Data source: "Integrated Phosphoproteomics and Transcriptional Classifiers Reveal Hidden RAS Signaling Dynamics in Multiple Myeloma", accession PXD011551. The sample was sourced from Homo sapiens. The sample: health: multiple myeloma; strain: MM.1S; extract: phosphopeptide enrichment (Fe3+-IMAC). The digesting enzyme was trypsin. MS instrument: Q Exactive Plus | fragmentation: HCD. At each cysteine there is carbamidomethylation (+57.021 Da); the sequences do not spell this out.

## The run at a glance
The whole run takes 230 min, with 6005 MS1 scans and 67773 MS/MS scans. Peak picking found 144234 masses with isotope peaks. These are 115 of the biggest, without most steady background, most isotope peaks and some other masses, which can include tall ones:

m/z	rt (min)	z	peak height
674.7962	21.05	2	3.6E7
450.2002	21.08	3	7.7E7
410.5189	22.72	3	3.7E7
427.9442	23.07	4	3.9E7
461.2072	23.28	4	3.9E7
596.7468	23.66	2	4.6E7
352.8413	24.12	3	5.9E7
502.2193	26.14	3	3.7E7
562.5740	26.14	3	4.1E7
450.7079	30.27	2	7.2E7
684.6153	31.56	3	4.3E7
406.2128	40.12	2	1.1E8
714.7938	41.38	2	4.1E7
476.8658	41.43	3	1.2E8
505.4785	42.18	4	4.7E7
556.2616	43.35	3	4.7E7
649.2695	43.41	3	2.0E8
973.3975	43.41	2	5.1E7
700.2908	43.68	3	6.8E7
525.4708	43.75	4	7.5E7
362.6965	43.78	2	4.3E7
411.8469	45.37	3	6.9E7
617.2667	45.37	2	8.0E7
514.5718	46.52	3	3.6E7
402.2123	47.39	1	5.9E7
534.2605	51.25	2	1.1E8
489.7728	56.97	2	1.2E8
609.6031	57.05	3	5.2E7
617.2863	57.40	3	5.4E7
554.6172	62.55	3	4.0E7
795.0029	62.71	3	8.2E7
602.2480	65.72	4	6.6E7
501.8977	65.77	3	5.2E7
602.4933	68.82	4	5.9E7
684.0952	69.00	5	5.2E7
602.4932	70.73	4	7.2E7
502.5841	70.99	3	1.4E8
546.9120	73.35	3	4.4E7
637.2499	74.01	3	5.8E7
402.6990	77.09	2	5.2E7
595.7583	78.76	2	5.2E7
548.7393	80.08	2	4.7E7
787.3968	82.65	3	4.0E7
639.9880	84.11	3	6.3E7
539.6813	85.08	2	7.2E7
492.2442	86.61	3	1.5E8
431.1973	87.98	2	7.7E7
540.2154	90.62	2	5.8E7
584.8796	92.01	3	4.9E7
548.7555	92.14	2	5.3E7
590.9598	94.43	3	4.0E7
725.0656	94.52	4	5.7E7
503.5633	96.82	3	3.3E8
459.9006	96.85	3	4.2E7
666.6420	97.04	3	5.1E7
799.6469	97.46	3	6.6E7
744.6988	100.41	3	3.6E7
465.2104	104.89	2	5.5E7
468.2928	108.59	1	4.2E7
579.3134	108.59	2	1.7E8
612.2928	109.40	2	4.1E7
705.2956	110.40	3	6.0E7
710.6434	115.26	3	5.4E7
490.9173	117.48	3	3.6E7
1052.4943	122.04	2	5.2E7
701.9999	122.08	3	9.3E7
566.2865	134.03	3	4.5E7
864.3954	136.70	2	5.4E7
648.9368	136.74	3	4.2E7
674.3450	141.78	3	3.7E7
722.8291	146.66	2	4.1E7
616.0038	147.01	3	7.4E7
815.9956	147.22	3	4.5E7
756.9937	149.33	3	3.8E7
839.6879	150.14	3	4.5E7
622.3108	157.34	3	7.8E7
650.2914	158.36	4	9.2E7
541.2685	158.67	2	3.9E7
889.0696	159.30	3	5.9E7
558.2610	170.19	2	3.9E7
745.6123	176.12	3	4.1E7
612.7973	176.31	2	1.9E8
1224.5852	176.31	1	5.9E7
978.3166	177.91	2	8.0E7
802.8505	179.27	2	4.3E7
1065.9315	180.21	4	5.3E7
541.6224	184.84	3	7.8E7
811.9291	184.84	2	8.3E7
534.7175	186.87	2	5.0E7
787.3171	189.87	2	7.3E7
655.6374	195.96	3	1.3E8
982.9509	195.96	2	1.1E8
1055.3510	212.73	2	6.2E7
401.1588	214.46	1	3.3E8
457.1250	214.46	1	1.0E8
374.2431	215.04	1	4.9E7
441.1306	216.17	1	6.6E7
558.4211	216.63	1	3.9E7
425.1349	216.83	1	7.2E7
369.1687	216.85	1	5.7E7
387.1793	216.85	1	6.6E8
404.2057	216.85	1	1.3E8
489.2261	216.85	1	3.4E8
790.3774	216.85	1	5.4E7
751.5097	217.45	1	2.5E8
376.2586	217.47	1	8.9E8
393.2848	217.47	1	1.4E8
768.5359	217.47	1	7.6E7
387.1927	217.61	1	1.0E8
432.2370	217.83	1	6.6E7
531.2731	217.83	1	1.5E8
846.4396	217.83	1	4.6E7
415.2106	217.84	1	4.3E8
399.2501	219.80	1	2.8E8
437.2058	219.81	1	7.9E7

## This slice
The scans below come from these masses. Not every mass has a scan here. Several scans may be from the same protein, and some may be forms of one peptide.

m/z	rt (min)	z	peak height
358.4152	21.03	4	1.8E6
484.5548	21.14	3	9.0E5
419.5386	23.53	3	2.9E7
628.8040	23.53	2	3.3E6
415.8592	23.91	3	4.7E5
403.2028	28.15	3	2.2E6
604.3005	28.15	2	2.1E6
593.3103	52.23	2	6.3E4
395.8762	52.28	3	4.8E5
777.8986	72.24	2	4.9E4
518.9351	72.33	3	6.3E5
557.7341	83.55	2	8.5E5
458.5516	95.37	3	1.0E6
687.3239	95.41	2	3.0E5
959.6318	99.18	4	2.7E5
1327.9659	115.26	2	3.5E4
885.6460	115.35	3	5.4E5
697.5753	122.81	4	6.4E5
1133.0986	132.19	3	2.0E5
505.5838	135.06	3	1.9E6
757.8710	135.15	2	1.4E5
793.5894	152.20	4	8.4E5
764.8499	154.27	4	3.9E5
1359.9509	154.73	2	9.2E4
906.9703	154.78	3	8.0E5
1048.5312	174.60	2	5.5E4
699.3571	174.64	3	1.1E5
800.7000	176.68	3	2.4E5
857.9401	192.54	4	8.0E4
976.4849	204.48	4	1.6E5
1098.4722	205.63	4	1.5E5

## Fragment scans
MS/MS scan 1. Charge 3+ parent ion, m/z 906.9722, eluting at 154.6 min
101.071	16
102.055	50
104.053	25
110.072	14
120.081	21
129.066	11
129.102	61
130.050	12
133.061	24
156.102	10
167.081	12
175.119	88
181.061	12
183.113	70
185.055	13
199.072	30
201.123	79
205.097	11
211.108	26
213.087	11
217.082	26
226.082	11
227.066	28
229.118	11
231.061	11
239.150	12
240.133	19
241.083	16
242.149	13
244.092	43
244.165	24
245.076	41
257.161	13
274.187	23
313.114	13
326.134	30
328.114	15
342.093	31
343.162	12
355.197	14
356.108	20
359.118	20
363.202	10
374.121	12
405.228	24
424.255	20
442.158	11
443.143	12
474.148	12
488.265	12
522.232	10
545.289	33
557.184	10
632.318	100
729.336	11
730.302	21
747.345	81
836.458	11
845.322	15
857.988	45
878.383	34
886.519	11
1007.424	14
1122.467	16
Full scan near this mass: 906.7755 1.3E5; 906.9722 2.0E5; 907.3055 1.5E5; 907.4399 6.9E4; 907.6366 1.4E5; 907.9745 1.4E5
Match: EVDQDDEENS(ph)EEDEMDSGT(ph)MVR
How sure: strong
Lower-ranked matches: none
From: Serine/threonine-protein kinase 4 (STK4, Q13043)
Peak identities: 101.071 Imm-Q; 102.055 a1; 104.053 Imm-M; 175.119 y1; 201.123 a2; 211.108 b2-H2O; 217.082 int(DE-CO); 227.066 int(DE-H2O); 229.118 b2; 231.061 int(DD); 244.092 int(DQ); 245.076 int(DE); 257.161 y2-NH3; 274.187 y2; 326.134 b3-H2O; 343.162 int(VDQ); 356.108 int(DEE-H2O); 359.118 int(DQD); 374.121 int(DEE); 405.228 y3; 474.148 int(DQDD); 488.265 y4-H3PO4; 545.289 y5-H3PO4; 632.318 y6-H3PO4; 730.302 y6; 747.345 y7-H3PO4; 845.322 y7; 878.383 y8-H3PO4; 1007.424 y9-H3PO4

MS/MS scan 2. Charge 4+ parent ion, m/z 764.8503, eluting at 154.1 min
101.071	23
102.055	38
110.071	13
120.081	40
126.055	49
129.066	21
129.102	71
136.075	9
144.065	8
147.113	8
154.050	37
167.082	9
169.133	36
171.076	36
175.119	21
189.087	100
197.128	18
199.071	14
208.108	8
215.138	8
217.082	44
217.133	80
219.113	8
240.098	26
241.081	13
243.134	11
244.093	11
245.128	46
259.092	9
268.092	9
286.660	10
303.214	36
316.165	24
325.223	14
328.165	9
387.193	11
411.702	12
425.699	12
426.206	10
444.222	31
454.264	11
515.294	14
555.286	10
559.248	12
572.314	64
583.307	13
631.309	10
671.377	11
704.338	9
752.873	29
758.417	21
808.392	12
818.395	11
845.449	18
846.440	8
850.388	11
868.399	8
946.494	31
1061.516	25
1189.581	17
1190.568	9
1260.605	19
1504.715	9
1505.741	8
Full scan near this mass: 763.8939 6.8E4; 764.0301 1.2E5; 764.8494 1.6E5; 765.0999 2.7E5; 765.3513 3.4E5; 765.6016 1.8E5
Match: SEPVKEES(ph)SELEQPFAQDTSSVGPDRK
How sure: weak
Lower-ranked matches: SEPVKEESS(ph)ELEQPFAQDTSSVGPDRK [weak]
These differ only in where the modification sits.
From: Scaffold attachment factor B1 (SAFB, Q15424) (or a close relative)
Peak identities (top candidate): 101.071 Imm-Q; 102.055 Imm-E; 120.081 Imm-F; 129.102 y1-H2O; 147.113 y1; 169.133 int(PV-CO); 189.087 a2; 197.128 int(PV); 199.071 b2-H2O; 215.138 int(EL-CO); 217.082 b2; 217.133 int(PF-CO); 219.113 int(FA); 241.081 int(EE-H2O); 243.134 int(EL); 244.093 int(QD); 245.128 int(PF); 259.092 int(EE); 286.660 y5++; 303.214 y2; 316.165 y9+++; 325.223 int(PVK); 426.206 int(GPDR); 444.222 int(QPFA); 454.264 int(EPVK); 515.294 y4; 555.286 y5-NH3; 559.248 int(PFAQD); 572.314 y5; 583.307 int(PVKEE); 671.377 y6; 704.338 y13++; 752.873 y14++; 758.417 y7; 808.392 y15-NH3++; 845.449 y8; 868.399 b8-H3PO4; 946.494 y9; 1061.516 y10; 1189.581 y11; 1260.605 y12

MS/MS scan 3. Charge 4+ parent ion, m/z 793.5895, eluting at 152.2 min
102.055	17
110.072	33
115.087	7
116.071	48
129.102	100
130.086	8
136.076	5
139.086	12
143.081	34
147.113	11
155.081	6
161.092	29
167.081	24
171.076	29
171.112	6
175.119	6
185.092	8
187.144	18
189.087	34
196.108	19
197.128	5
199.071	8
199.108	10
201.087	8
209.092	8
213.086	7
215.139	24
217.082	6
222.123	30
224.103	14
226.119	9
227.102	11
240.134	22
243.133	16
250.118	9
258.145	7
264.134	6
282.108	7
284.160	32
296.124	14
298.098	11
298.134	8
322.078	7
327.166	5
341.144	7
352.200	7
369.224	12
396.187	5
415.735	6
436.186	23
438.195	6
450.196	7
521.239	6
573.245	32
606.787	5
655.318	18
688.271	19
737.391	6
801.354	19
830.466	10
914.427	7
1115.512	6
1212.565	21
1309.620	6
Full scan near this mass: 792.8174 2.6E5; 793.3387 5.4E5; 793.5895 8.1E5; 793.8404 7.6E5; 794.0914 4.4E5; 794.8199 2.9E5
Match: CS(ph)ECAKCFCNSSHLIQHLRMHTGEK picked at isotope +1
How sure: very weak
Lower-ranked matches: none
Peak identities: 102.055 Imm-E; 110.072 Imm-H; 129.102 y1-H2O; 130.086 y1-NH3; 147.113 y1; 258.145 y2-H2O; 688.271 b16+++

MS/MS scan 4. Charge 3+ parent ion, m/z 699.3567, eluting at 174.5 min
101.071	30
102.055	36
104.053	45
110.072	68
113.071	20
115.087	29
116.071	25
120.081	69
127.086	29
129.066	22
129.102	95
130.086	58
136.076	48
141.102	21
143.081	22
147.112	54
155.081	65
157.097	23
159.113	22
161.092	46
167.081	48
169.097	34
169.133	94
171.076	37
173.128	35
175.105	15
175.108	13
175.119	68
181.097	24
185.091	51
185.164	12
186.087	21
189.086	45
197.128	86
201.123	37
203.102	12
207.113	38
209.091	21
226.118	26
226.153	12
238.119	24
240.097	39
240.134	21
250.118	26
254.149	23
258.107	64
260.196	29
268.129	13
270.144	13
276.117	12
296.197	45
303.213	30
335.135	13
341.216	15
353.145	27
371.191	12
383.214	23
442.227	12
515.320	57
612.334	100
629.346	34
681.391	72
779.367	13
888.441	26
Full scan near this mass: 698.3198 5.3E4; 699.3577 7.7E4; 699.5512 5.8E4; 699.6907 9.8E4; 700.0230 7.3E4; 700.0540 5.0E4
Match: TSSLAPVVGTTTTTPS(ph)PSAIK
How sure: strong
Lower-ranked matches: none
From: Proline-rich protein PRCC (PRCC, Q92733)
Peak identities: 129.102 y1-H2O; 130.086 y1-NH3; 147.112 y1; 161.092 a2; 171.076 b2-H2O; 189.086 b2; 201.123 y4-NH3++; 258.107 b3-H2O; 260.196 y2; 276.117 b3; 296.197 int(PVV); 371.191 b4-H2O; 442.227 b5-H2O; 515.320 y5; 681.391 y7-H3PO4; 779.367 y7

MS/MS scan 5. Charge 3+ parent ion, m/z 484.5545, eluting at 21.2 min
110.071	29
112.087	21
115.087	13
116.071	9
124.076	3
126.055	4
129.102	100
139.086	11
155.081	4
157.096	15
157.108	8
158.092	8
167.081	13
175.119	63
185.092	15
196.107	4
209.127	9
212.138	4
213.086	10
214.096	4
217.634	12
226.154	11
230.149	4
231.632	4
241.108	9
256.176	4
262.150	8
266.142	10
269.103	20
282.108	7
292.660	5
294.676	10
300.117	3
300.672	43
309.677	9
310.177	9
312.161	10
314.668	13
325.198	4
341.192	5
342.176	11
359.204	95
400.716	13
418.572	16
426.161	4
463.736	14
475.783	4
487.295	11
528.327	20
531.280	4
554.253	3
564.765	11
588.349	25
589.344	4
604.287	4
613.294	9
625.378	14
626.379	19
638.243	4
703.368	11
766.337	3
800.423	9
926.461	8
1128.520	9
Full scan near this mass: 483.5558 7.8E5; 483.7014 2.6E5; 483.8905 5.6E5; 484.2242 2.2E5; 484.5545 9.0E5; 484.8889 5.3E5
Match: KPSDGS(ph)PDTKPSR
How sure: very strong
Lower-ranked matches: none
From: Proline-rich protein PRCC (PRCC, Q92733)
Peak identities: 112.087 Imm-R-NH3; 157.096 b3++; 157.108 y1-H2O; 158.092 y1-NH3; 167.081 int(PS-H2O); 175.119 y1; 185.092 int(PS); 209.127 b2-NH3; 212.138 int(TK-H2O); 213.086 int(PD); 226.154 b2; 230.149 int(TK); 262.150 y2; 282.108 int(PSD-H2O); 294.676 y5++; 300.117 int(PSD); 341.192 y3-H2O; 342.176 y3-NH3; 359.204 y3; 400.716 y7++; 463.736 y9-H3PO4++; 487.295 y4; 554.253 b6-H3PO4; 564.765 y11-H3PO4++; 588.349 y5; 613.294 y12-H3PO4++; 703.368 y6; 766.337 b8-H3PO4; 800.423 y7; 926.461 y9-H3PO4; 1128.520 y11-H3PO4

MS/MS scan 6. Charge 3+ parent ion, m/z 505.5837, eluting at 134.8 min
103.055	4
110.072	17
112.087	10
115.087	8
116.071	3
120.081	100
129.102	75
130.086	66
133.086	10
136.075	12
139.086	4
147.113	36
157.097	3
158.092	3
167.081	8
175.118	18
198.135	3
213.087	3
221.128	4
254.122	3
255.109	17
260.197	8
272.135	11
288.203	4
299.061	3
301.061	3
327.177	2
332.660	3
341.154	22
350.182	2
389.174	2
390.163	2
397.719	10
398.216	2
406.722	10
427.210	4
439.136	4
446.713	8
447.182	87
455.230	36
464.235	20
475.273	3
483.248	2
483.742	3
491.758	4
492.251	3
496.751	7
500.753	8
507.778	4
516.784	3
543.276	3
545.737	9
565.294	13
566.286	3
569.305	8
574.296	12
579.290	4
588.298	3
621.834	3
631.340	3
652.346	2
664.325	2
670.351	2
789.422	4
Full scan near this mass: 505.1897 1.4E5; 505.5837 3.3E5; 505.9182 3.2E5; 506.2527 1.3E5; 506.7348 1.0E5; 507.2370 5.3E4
Match: DRS(ph)PSRLDTFLK
How sure: strong
Lower-ranked matches: none
From: Centrosomal protein of 135 kDa (CEP135, Q66GS9)
Peak identities: 112.087 Imm-R-NH3; 120.081 Imm-F; 129.102 y1-H2O; 130.086 y1-NH3; 147.113 y1; 254.122 b2-H2O; 255.109 b2-NH3; 260.197 y2; 272.135 b2; 341.154 b3-H3PO4; 390.163 b6++; 397.719 b7-H3PO4++; 439.136 b3; 455.230 b8-H3PO4++; 545.737 b9-H2O++; 569.305 int(PSRLD); 579.290 b10-H3PO4++; 670.351 int(PSRLDT)

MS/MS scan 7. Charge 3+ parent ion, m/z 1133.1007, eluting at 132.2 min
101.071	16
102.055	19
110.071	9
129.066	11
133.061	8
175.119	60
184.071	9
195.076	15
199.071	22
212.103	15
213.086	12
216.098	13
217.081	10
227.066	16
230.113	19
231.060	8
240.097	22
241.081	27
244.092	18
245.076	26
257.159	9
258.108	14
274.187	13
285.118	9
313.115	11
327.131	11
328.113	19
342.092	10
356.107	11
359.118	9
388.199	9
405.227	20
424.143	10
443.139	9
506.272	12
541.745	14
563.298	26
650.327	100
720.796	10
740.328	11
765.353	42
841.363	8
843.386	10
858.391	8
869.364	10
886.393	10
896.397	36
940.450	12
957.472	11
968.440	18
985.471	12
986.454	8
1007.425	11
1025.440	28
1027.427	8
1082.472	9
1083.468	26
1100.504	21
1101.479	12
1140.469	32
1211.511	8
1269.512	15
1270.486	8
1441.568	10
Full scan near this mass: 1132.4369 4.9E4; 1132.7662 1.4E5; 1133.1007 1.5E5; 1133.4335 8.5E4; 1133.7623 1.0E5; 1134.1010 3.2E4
Match: QESQQREVDQDDEENS(ph)EEDEMDSGTMVR picked at isotope +2
How sure: strong
Lower-ranked matches: none
From: Serine/threonine-protein kinase 4 (STK4, Q13043)
Peak identities: 101.071 a1; 102.055 Imm-E; 175.119 y1; 199.071 int(ES-H2O); 216.098 int(SQ); 217.081 int(ES); 227.066 int(DE-H2O); 230.113 a2; 231.060 int(DD); 240.097 b2-H2O; 241.081 b2-NH3; 244.092 int(DQ); 245.076 int(DE); 257.159 y2-NH3; 258.108 b2; 274.187 y2; 327.131 b3-H2O; 328.113 b3-NH3; 359.118 int(DQD); 388.199 y3-NH3; 405.227 y3; 506.272 y4; 541.745 b9-H2O++; 563.298 y5; 650.327 y6; 720.796 b12-H2O++; 740.328 b6-NH3; 765.353 y7; 886.393 b7; 896.397 y8; 957.472 a8; 968.440 b8-NH3; 985.471 b8; 1007.425 y9-H2O; 1025.440 y9; 1083.468 b9-NH3; 1100.504 b9; 1140.469 y10; 1269.512 y11; 1441.568 b12-NH3

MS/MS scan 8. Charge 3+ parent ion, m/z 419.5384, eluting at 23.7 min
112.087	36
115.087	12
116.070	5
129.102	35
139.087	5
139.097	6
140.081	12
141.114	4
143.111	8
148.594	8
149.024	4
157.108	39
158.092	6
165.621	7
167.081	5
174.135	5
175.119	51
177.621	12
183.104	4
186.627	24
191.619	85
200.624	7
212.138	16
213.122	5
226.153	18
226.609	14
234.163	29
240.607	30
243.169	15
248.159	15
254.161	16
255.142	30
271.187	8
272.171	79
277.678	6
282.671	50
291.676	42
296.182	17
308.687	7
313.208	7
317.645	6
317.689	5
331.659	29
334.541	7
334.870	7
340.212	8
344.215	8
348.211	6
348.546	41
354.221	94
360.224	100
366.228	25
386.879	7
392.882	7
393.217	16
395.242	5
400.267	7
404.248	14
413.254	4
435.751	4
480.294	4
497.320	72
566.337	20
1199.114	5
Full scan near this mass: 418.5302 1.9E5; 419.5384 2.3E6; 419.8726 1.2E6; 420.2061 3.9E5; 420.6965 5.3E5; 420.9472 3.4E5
Match: RRS(ph)LS(ph)PKPR
How sure: very strong
Lower-ranked matches: none
From: Serine/threonine-protein kinase PRP4 homolog (PRP4K, Q13523)
Peak identities: 112.087 Imm-R-NH3; 148.594 b2-NH3++; 157.108 b2++; 158.092 y1-NH3; 175.119 y1; 191.619 b3-H3PO4++; 226.153 int(PK); 240.607 b3++; 248.159 b4-H3PO4++; 254.161 y2-H2O; 255.142 y2-NH3; 272.171 y2; 296.182 b2-NH3; 313.208 b2; 331.659 b5-H3PO4++; 340.212 y6-H3PO4++; 386.879 precursor-H3PO4+++; 400.267 y3; 480.294 y4-NH3; 497.320 y4; 566.337 y5-H3PO4

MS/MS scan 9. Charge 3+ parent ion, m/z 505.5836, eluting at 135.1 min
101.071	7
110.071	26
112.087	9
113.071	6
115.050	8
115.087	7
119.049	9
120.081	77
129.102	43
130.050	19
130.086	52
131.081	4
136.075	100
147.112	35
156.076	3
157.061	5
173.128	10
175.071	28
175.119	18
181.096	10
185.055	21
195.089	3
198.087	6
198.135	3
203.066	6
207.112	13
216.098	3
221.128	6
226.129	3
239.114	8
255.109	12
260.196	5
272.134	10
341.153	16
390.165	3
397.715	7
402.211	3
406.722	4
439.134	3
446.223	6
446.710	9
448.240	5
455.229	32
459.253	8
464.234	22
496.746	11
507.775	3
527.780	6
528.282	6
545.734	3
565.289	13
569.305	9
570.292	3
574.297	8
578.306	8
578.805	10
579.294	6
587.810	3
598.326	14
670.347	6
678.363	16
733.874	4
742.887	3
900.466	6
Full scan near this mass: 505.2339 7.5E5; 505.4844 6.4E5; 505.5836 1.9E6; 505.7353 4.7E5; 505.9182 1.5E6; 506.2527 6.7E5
Same precursor as scan 6 and at about the same time. Shared peaks include scan 6's b2, b3, b6++, y1 and y2.
Match: DRS(ph)PSRLDTFLK
How sure: very strong
Lower-ranked matches: none
From: Centrosomal protein of 135 kDa (CEP135, Q66GS9)
Peak identities: 112.087 Imm-R-NH3; 120.081 Imm-F; 129.102 y1-H2O; 130.086 y1-NH3; 147.112 y1; 255.109 b2-NH3; 260.196 y2; 272.134 b2; 341.153 b3-H3PO4; 390.165 b6++; 397.715 b7-H3PO4++; 439.134 b3; 446.710 b7++; 455.229 b8-H3PO4++; 545.734 b9-H2O++; 569.305 int(PSRLD); 579.294 b10-H3PO4++; 670.347 int(PSRLDT)

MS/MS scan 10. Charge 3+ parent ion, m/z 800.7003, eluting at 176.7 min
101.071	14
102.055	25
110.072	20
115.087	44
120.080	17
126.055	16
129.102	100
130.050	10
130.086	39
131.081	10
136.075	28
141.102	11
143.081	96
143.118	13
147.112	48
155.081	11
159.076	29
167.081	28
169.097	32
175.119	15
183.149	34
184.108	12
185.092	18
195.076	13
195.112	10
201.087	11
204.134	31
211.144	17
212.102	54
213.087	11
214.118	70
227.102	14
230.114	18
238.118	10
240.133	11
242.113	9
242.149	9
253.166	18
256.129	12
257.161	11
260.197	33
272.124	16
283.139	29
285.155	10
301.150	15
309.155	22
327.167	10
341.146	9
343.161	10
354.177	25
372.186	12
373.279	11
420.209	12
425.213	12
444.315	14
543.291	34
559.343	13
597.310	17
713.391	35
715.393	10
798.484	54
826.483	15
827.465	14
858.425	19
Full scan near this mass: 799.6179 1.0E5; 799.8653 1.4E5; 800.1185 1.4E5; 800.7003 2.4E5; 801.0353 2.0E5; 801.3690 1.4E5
Match: AAAASAAEAGIATTGTEDS(ph)DDALLK
How sure: moderate
Lower-ranked matches: AAAASAAEAGIATTGT(ph)EDSDDALLK [very weak]
These differ only in where the modification sits.
From: Putative PIP5K1A and PSMD4-like protein (PIPSL, A2A3N6) (or a close relative), if the peptide is right
Peak identities (top candidate): 102.055 Imm-E; 115.087 a2; 129.102 y1-H2O; 130.086 y1-NH3; 143.081 b2; 147.112 y1; 212.102 int(AAS-H2O); 214.118 b3; 230.114 int(AAS); 242.149 int(AGI); 257.161 a4; 260.197 y2; 272.124 int(AAE); 285.155 b4; 301.150 int(AAAS); 343.161 int(AAEA); 354.177 b5-H2O; 372.186 b5; 373.279 y3; 425.213 b6-H2O; 444.315 y4; 559.343 y5; 858.425 y8-H3PO4

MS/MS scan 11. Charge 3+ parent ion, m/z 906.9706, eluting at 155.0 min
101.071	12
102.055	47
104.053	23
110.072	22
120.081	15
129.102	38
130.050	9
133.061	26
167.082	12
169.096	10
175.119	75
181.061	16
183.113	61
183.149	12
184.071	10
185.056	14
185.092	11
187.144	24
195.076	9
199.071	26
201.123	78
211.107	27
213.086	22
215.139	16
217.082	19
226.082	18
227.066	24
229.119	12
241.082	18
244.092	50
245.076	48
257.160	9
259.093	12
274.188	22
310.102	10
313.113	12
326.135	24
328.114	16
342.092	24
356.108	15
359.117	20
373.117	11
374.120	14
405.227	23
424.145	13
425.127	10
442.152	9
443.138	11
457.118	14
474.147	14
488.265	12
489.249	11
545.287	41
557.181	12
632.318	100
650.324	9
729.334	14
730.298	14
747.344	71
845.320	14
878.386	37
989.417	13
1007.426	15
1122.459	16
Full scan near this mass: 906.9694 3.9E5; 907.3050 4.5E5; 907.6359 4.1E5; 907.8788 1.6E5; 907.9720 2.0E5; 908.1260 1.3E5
The same precursor as scan 1 and at about the same time. The peaks in common include scan 1's b2, y1, y2, y3, y6 and y7.
Match: EVDQDDEENS(ph)EEDEMDSGT(ph)MVR
How sure: very strong
Lower-ranked matches: none
From: Serine/threonine-protein kinase 4 (STK4, Q13043)
Peak identities: 101.071 Imm-Q; 102.055 a1; 104.053 Imm-M; 175.119 y1; 201.123 a2; 211.107 b2-H2O; 217.082 int(DE-CO); 227.066 int(DE-H2O); 229.119 b2; 241.082 int(EE-H2O); 244.092 int(DQ); 245.076 int(DE); 257.160 y2-NH3; 259.093 int(EE); 274.188 y2; 326.135 b3-H2O; 356.108 int(DEE-H2O); 359.117 int(DQD); 374.120 int(DEE); 405.227 y3; 457.118 int(SGT(ph)M); 474.147 int(DQDD); 488.265 y4-H3PO4; 545.287 y5-H3PO4; 632.318 y6-H3PO4; 730.298 y6; 747.344 y7-H3PO4; 845.320 y7; 878.386 y8-H3PO4; 1007.426 y9-H3PO4; 1122.459 y10-H3PO4

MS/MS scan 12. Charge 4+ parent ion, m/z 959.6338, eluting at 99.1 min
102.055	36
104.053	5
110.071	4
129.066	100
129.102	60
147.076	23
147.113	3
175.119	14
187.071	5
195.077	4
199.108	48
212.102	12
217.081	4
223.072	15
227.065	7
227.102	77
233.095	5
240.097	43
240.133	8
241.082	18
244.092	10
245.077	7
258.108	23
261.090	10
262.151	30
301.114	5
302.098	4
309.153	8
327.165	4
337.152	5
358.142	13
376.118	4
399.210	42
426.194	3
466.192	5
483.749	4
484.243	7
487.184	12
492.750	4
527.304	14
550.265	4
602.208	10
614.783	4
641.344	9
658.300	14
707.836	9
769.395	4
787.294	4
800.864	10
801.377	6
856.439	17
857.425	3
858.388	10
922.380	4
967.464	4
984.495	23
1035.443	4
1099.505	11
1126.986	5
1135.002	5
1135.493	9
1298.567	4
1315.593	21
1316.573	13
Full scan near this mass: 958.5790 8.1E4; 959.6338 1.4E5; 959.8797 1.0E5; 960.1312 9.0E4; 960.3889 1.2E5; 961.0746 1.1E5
Match: EQPEMEDANS(ph)EKS(ph)INEENGEVSEDQSQNKHSR picked at isotope +1
How sure: weak
Lower-ranked matches: EQPEMEDANS(ph)EKS(ph)INEEN(deam)GEVSEDQSQNKHSR [weak]
Deamidation and a 13C precursor both add about 1 Da.
From: Serine/threonine-protein kinase PRP4 homolog (PRP4K, Q13523)
Peak identities (top candidate): 102.055 a1; 104.053 Imm-M; 110.071 Imm-H; 175.119 y1; 187.071 int(DA); 199.108 int(PE-CO); 217.081 int(SE); 227.065 int(ED-H2O); 227.102 int(PE); 233.095 int(EM-CO); 240.097 b2-H2O; 241.082 b2-NH3; 244.092 int(NE); 245.077 int(ED); 258.108 b2; 261.090 int(EM); 262.151 y2; 301.114 int(DAN); 327.165 a3; 337.152 b3-H2O; 358.142 int(PEM); 376.118 int(MED); 399.210 y3; 466.192 b4-H2O; 483.749 y8-H2O++; 484.243 y8-NH3++; 487.184 int(PEME); 492.750 y8++; 527.304 y4; 550.265 y9++; 602.208 int(PEMED); 614.783 y10++; 641.344 y5; 658.300 y11++; 707.836 y12++; 769.395 y6; 800.864 y14++; 856.439 y7; 967.464 y8-NH3; 984.495 y8; 1035.443 y18-NH3++; 1135.002 y20-H3PO4++; 1298.567 y11-NH3; 1315.593 y11

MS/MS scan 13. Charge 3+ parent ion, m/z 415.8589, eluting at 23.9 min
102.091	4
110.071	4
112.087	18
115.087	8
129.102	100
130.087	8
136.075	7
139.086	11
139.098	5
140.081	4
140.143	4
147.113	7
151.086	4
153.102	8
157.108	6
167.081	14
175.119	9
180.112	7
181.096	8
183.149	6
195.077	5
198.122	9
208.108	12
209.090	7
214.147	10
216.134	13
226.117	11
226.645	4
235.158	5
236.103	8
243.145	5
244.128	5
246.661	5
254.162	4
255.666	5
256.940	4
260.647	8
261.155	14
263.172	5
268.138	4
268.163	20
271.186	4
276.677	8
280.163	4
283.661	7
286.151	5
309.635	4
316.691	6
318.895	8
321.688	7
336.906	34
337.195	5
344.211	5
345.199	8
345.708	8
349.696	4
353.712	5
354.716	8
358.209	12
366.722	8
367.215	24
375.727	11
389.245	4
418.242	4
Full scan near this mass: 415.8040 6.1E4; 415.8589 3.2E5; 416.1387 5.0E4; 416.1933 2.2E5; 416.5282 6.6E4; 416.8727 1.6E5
Match: SKS(ph)PS(ph)PLKNK
How sure: moderate
Lower-ranked matches: S(ph)KS(ph)PSPLKNK [very weak]
These differ only in where the modification sits.
From: Pre-mRNA cleavage complex 2 protein Pcf11 (PCF11, O94913)
Peak identities (top candidate): 129.102 y1-H2O; 130.087 y1-NH3; 147.113 y1; 198.122 b2-H2O; 216.134 b2; 243.145 y2-H2O; 244.128 y2-NH3; 261.155 y2; 389.245 y3

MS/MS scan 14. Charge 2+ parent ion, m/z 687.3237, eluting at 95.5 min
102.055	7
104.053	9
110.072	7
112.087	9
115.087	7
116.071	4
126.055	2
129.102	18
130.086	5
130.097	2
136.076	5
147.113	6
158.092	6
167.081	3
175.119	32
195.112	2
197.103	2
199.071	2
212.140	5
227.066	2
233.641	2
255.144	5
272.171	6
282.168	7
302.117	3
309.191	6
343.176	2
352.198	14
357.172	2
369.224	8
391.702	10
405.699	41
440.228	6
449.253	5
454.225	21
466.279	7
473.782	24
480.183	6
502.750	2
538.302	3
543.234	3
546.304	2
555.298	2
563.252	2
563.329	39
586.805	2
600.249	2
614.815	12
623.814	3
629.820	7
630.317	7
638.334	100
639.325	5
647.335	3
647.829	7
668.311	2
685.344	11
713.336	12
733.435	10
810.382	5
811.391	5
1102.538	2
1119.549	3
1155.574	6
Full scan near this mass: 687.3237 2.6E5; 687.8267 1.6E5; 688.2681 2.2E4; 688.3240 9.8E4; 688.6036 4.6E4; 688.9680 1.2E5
Match: MS(ph)EGRGLPPPPR
How sure: very strong
Lower-ranked matches: none
From: Scaffold attachment factor B1 (SAFB, Q15424)
Peak identities: 102.055 Imm-E; 104.053 Imm-M; 112.087 Imm-R-NH3; 158.092 y1-NH3; 175.119 y1; 195.112 int(PP); 255.144 y2-NH3; 272.171 y2; 352.198 y3-NH3; 357.172 b7-H3PO4++; 369.224 y3; 405.699 b8-H3PO4++; 449.253 y4-NH3; 454.225 b9-H3PO4++; 466.279 y4; 473.782 y9++; 502.750 b10-H3PO4++; 538.302 y10++; 543.234 b5-H3PO4; 546.304 y5-NH3; 563.329 y5; 600.249 b6-H3PO4; 638.334 precursor-H3PO4++; 713.336 b7-H3PO4; 733.435 y7

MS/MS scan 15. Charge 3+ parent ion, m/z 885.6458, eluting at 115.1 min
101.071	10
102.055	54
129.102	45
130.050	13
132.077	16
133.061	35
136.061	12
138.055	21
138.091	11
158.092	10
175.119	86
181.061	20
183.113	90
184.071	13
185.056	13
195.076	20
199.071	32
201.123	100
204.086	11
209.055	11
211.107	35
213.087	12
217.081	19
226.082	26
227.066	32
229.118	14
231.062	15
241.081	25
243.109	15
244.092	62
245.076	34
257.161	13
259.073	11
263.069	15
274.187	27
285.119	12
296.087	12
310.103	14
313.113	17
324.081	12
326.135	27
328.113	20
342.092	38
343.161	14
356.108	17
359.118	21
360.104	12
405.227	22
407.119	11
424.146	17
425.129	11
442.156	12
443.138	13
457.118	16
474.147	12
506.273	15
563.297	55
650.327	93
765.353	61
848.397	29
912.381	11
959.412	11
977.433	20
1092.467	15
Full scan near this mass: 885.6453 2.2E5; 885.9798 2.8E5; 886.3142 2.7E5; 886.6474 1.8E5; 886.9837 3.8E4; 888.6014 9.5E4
Compared with scan 11, this peptide measures about 63.97 Da lighter. Shared peaks include scan 11's b2, y1, y2 and y3.
Match: EVDQDDEENS(ph)EEDEM(ox)DSGTMVR
How sure: strong
Lower-ranked matches: none
From: Serine/threonine-protein kinase 4 (STK4, Q13043)
Peak identities: 101.071 Imm-Q; 102.055 a1; 158.092 y1-NH3; 175.119 y1; 201.123 a2; 211.107 b2-H2O; 229.118 b2; 257.161 y2-NH3; 274.187 y2; 326.135 b3-H2O; 342.092 int(DDE-H2O); 343.161 int(VDQ); 359.118 int(DQD); 360.104 int(DDE); 405.227 y3; 474.147 int(DQDD); 506.273 y4; 563.297 y5; 650.327 y6; 765.353 y7; 848.397 y8-CH4SO; 977.433 y9-CH4SO; 1092.467 y10-CH4SO

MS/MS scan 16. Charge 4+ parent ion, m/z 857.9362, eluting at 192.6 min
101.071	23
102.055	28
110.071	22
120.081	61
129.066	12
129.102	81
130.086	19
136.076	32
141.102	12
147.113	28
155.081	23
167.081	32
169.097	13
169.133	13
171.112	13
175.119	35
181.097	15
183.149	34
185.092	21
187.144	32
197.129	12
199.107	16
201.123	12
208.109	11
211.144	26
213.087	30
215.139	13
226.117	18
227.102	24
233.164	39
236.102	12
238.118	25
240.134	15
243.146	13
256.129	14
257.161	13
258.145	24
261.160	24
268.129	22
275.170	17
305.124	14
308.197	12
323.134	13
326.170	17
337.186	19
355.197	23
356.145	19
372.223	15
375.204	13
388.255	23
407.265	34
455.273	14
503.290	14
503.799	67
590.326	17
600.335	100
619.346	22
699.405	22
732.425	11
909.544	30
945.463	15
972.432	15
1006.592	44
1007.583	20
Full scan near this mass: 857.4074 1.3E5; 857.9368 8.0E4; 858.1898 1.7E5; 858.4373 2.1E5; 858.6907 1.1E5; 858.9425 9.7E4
Match: FLNKSPEEPST(ph)PGTVVSSPSISTPPIVPDIQK
How sure: very weak
Lower-ranked matches: FLNKSPEEPS(ph)TPGTVVSSPSISTPPIVPDIQK [very weak]; FLNKSPEEPSTPGTVVSS(ph)PSISTPPIVPDIQK [very weak]
These differ only in where the modification sits.
From: Pre-mRNA cleavage complex 2 protein Pcf11 (PCF11, O94913), if the peptide is right
Peak identities (top candidate): 101.071 Imm-Q; 102.055 Imm-E; 120.081 Imm-F; 129.102 y1-H2O; 130.086 y1-NH3; 147.113 y1; 233.164 a2; 238.118 int(PGT-H2O); 243.146 b2-H2O; 256.129 int(PGT); 257.161 y2-H2O; 258.145 y2-NH3; 261.160 b2; 275.170 y2; 308.197 int(PPI); 326.170 int(PDI); 355.197 int(PGTV); 356.145 int(PEE); 375.204 b3; 388.255 y3; 407.265 int(PPIV); 455.273 y8++; 503.290 b4; 503.799 y9++; 590.326 b5; 600.335 y5; 619.346 int(PPIVPD); 699.405 y6; 909.544 y8; 945.463 b8; 1006.592 y9

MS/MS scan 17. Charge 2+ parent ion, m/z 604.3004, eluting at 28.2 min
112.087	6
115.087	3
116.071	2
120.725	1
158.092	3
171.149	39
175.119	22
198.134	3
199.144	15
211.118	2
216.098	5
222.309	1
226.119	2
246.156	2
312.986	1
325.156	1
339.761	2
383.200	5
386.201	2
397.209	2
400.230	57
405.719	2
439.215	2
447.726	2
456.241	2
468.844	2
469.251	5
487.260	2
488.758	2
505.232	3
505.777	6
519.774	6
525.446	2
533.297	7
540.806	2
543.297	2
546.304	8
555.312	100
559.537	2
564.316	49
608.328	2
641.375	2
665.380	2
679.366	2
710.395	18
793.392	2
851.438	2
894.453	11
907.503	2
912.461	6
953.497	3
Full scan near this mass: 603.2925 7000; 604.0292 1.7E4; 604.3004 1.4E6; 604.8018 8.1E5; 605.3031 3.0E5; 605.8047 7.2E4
Match: VVTNARS(ph)PGAR
How sure: very strong
Lower-ranked matches: none
From: Scaffold attachment factor B1 (SAFB, Q15424) (or a close relative)
Peak identities: 112.087 Imm-R-NH3; 158.092 y1-NH3; 171.149 a2; 175.119 y1; 199.144 b2; 216.098 int(TN); 226.119 int(PGA); 246.156 y2; 383.200 y4-NH3; 386.201 int(VTNA); 397.209 b4-NH3; 400.230 y4; 405.719 y8-H3PO4++; 456.241 y9-H3PO4++; 469.251 y5-H3PO4; 505.232 y9++; 505.777 y10-H3PO4++; 555.312 precursor-H3PO4++; 641.375 b6; 710.395 b7-H3PO4

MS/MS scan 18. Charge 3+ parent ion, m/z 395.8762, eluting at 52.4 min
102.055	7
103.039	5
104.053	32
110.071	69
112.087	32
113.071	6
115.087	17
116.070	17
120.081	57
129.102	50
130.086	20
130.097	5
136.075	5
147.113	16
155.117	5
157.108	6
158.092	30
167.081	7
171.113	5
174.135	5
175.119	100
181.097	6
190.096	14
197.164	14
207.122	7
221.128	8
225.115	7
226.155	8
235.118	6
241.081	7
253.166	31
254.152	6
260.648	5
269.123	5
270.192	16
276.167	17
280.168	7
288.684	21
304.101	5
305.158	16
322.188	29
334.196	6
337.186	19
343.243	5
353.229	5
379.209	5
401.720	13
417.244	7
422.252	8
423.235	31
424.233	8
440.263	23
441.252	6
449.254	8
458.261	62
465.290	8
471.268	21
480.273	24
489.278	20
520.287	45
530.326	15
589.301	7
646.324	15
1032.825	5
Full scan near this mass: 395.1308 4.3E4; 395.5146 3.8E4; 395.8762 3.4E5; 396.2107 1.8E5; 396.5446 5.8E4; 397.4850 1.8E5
Match: KIRTS(ph)PTFR
How sure: strong
Lower-ranked matches: KIRT(ph)SPTFR [very weak]
These differ only in where the modification sits.
From: Large ribosomal subunit protein uL23 (RPL23A, P62750)
Peak identities (top candidate): 112.087 Imm-R-NH3; 120.081 Imm-F; 157.108 y1-H2O; 158.092 y1-NH3; 175.119 y1; 260.648 y4++; 305.158 y2-NH3; 322.188 y2; 423.235 y3; 480.273 y8-H3PO4++; 520.287 y4

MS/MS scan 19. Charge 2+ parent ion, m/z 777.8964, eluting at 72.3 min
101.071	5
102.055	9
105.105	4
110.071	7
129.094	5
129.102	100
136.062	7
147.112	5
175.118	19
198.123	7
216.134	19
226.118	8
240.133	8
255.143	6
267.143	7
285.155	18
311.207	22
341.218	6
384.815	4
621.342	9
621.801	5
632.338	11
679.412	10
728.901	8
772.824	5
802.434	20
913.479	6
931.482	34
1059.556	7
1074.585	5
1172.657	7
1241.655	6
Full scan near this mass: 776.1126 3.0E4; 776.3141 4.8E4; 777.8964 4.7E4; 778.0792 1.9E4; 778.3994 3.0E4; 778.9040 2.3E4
Match: SKS(ph)LKEGLTVQER
How sure: very strong
Lower-ranked matches: none
From: Isoform 2 of Myosin phosphatase Rho-interacting protein (MPRIP, Q6WCQ1-2)
Peak identities: 101.071 Imm-Q; 102.055 Imm-E; 175.118 y1; 198.123 b2-H2O; 216.134 b2; 285.155 b3-H3PO4; 621.342 y11-H3PO4++; 632.338 y5; 728.901 precursor-H3PO4++; 802.434 y7; 913.479 y8-H2O; 931.482 y8; 1172.657 y10

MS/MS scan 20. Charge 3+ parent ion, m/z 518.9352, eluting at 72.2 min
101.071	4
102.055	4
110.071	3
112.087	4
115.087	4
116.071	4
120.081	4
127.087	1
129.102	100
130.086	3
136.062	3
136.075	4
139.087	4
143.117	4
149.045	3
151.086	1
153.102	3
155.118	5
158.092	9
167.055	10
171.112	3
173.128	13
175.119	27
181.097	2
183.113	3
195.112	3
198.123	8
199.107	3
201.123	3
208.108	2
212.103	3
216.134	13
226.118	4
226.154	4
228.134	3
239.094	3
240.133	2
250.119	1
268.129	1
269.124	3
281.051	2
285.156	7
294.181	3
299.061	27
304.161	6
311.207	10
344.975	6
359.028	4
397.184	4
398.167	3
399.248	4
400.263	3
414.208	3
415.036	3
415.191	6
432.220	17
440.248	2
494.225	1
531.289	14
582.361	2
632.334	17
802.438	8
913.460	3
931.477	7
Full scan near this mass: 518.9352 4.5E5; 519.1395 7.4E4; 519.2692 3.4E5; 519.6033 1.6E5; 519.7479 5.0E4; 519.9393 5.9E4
The same neutral mass as scan 19, at another charge and at about the same time. The peaks in common include scan 19's b2, y1, y5, y7 and y8.
Match: SKS(ph)LKEGLTVQER
How sure: moderate
Lower-ranked matches: S(ph)KSLKEGLTVQER [very weak]
These differ only in where the modification sits.
From: Isoform 2 of Myosin phosphatase Rho-interacting protein (MPRIP, Q6WCQ1-2)
Peak identities (top candidate): 101.071 Imm-Q; 102.055 Imm-E; 112.087 Imm-R-NH3; 158.092 y1-NH3; 175.119 y1; 198.123 b2-H2O; 199.107 b2-NH3; 216.134 b2; 285.156 b3-H3PO4; 304.161 y2; 414.208 y3-H2O; 415.191 y3-NH3; 432.220 y3; 531.289 y4; 632.334 y5; 802.438 y7; 931.477 y8

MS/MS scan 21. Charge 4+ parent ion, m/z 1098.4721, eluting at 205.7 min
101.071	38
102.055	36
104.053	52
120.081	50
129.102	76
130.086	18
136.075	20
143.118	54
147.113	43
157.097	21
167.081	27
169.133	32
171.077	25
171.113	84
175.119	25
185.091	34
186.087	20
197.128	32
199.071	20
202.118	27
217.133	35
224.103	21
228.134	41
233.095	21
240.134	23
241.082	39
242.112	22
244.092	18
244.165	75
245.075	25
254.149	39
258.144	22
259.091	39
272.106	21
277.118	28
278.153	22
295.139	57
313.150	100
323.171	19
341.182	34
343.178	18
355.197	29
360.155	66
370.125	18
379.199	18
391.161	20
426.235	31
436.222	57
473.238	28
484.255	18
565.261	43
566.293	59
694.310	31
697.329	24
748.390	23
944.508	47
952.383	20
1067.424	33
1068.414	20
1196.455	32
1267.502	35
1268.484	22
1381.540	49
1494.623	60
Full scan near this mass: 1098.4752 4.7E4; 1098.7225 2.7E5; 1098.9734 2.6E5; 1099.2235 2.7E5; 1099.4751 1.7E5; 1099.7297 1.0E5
Match: VASTMTDGANT(ph)MIEHDDTLPSQLGTMVINAEDEEEEGTMK
How sure: very weak
Lower-ranked matches: VASTMT(ph)DGANTMIEHDDTLPSQLGTMVINAEDEEEEGTMK [very weak]; VASTMTDGANTMIEHDDTLPS(ph)QLGTMVINAEDEEEEGTMK [very weak]; VASTMTDGANTMIEHDDT(ph)LPSQLGTMVINAEDEEEEGTMK [very weak]
These differ only in where the modification sits.
From: Serine/threonine-protein kinase 4 (STK4, Q13043), if the peptide is right
Peak identities (top candidate): 101.071 Imm-Q; 102.055 Imm-E; 104.053 Imm-M; 129.102 y1-H2O; 130.086 y1-NH3; 143.118 a2; 147.113 y1; 171.113 b2; 240.134 b3-H2O; 244.092 int(DGA); 258.144 b3; 278.153 y2; 295.139 int(PSQ-H2O); 313.150 int(PSQ); 341.182 b4-H2O; 379.199 y3; 391.161 int(ASTM); 426.235 int(LPSQ); 436.222 y4; 565.261 y5; 694.310 y6; 952.383 y8; 1067.424 y9; 1196.455 y10; 1267.502 y11; 1381.540 y12; 1494.623 y13

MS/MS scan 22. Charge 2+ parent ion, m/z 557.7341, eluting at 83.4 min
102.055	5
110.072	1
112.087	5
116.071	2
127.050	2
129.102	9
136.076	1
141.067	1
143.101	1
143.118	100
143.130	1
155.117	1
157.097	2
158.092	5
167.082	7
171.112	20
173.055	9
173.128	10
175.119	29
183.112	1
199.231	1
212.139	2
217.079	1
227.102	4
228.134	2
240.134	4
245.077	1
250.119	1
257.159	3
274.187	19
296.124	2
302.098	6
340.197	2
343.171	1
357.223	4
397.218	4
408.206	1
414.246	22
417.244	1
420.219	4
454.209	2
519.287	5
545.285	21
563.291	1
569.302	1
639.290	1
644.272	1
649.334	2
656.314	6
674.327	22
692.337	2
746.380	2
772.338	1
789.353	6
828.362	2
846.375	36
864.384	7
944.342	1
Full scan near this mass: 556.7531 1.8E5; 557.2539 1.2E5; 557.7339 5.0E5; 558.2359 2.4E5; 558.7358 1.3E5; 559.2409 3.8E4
Match: AVGDEMGT(ph)VR
How sure: very strong
Lower-ranked matches: none
From: Serine/threonine-protein kinase 4 (STK4, Q13043)
Peak identities: 102.055 Imm-E; 112.087 Imm-R-NH3; 129.102 int(VG-CO); 143.118 a2; 157.097 int(VG); 158.092 y1-NH3; 171.112 b2; 173.055 int(GD); 175.119 y1; 217.079 int(DE-CO); 228.134 b3; 245.077 int(DE); 257.159 y2-NH3; 274.187 y2; 302.098 int(GDE); 357.223 y3-H3PO4; 414.246 y4-H3PO4; 545.285 y5-H3PO4; 674.327 y6-H3PO4; 789.353 y7-H3PO4; 846.375 y8-H3PO4

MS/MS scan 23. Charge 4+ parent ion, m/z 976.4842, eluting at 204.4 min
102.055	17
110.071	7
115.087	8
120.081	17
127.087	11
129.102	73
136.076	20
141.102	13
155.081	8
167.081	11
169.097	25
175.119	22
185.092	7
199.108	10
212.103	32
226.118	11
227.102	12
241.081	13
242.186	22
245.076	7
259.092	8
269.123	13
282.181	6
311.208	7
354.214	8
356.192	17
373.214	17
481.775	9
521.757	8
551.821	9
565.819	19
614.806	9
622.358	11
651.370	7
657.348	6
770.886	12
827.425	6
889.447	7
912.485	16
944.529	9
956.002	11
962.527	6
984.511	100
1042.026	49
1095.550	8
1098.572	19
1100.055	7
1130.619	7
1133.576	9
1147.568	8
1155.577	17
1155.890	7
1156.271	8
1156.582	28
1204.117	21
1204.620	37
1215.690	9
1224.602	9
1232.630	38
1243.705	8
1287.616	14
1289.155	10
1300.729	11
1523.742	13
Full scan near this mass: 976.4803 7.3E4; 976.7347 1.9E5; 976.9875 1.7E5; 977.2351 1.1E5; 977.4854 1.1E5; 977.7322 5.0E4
Match: LKS(ph)ISREPS(ph)PALGPNLDGSGLLPRPIFYCSFPTR
How sure: weak
Lower-ranked matches: LKSIS(ph)REPS(ph)PALGPNLDGSGLLPRPIFYCSFPTR [very weak]; LKS(ph)IS(ph)REPSPALGPNLDGSGLLPRPIFYCSFPTR [very weak]
These differ only in where the modification sits.
From: E3 ubiquitin-protein ligase TRIM56 (TRIM56, Q9BRZ2)
Peak identities (top candidate): 102.055 Imm-E; 120.081 Imm-F; 127.087 int(GP-CO); 136.076 Imm-Y; 141.102 int(PA-CO); 155.081 int(GP); 169.097 int(PA); 175.119 y1; 199.108 int(PT); 212.103 int(PN); 227.102 int(EP); 242.186 b2; 269.123 int(GPN); 282.181 int(PAL); 311.208 b3-H3PO4; 356.192 y3-NH3; 373.214 y3; 614.806 b11-H3PO4++; 770.886 y12++; 827.425 y13++; 912.485 y15++; 956.002 y16++; 984.511 y17++; 1042.026 y18++; 1098.572 y19++; 1155.577 y20++; 1204.117 y21++; 1204.620 y21++ M+1; 1232.630 y22++; 1287.616 y10; 1289.155 y23++; 1523.742 y12-NH3

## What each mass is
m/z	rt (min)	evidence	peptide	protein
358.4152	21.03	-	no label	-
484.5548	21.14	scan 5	KPSDGS(ph)PDTKPSR	PRCC
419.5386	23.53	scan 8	RRS(ph)LS(ph)PKPR	PRP4K
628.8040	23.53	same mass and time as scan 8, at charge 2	RRS(ph)LS(ph)PKPR	PRP4K
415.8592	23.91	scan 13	SKS(ph)PS(ph)PLKNK (site uncertain)	PCF11
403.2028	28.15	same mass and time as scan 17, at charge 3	VVTNARS(ph)PGAR	SAFB (or a close relative)
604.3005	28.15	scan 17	VVTNARS(ph)PGAR	SAFB (or a close relative)
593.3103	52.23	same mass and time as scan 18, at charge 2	KIRTS(ph)PTFR (site uncertain)	RPL23A
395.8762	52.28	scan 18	KIRTS(ph)PTFR (site uncertain)	RPL23A
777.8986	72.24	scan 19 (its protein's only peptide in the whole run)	SKS(ph)LKEGLTVQER	MPRIP (rests on one peptide)
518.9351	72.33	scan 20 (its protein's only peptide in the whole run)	SKS(ph)LKEGLTVQER (site uncertain)	MPRIP (rests on one peptide)
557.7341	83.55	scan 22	AVGDEMGT(ph)VR	STK4
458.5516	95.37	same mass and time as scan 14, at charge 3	MS(ph)EGRGLPPPPR	SAFB
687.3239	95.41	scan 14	MS(ph)EGRGLPPPPR	SAFB
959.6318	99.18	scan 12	EQPEMEDANS(ph)EKS(ph)INEENGEVSEDQSQNKHSR picked at isotope +1 (uncertain)	PRP4K
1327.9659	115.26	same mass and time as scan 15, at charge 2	EVDQDDEENS(ph)EEDEM(ox)DSGTMVR	STK4
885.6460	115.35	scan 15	EVDQDDEENS(ph)EEDEM(ox)DSGTMVR	STK4
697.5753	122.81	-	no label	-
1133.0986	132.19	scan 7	QESQQREVDQDDEENS(ph)EEDEMDSGTMVR picked at isotope +2	STK4
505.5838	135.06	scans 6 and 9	DRS(ph)PSRLDTFLK	CEP135
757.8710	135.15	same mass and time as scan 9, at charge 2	DRS(ph)PSRLDTFLK	CEP135
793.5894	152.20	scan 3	CS(ph)ECAKCFCNSSHLIQHLRMHTGEK picked at isotope +1 (only a guess)	-
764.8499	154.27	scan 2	SEPVKEES(ph)SELEQPFAQDTSSVGPDRK (site uncertain)	SAFB (or a close relative)
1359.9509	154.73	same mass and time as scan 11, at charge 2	EVDQDDEENS(ph)EEDEMDSGT(ph)MVR	STK4
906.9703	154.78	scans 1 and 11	EVDQDDEENS(ph)EEDEMDSGT(ph)MVR	STK4
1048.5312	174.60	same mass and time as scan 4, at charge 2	TSSLAPVVGTTTTTPS(ph)PSAIK	PRCC
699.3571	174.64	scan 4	TSSLAPVVGTTTTTPS(ph)PSAIK	PRCC
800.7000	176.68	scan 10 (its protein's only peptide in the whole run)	AAAASAAEAGIATTGTEDS(ph)DDALLK (uncertain)	PIPSL (or a close relative), if the peptide is right (rests on one peptide)
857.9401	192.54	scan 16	FLNKSPEEPST(ph)PGTVVSSPSISTPPIVPDIQK (only a guess)	PCF11, if the peptide is right
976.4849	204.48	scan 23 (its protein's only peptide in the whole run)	LKS(ph)ISREPS(ph)PALGPNLDGSGLLPRPIFYCSFPTR (site uncertain)	TRIM56 (rests on one peptide)
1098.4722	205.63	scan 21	VASTMTDGANT(ph)MIEHDDTLPSQLGTMVINAEDEEEEGTMK (only a guess)	STK4, if the peptide is right

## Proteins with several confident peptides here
- Scans 1, 7, 11, 15 and 22: 3 peptides of Serine/threonine-protein kinase 4 (STK4, Q13043). These scans cover residues 305-342 of its 487 residues. Scan 21 may belong here too.
- Scans 2, 14 and 17: 3 peptides of Scaffold attachment factor B1 (SAFB, Q15424). These scans cover residues 227-253, 437-447 and 807-818 of its 915 residues. 2 of the peptides could also come from a close relative.
- Scans 4 and 5: 2 peptides of Proline-rich protein PRCC (PRCC, Q92733). These scans cover residues 207-219 and 226-246 of its 491 residues.
- Scans 8 and 12: 2 peptides of Serine/threonine-protein kinase PRP4 homolog (PRP4K, Q13523). These scans cover residues 11-42 and 352-360 of its 1007 residues.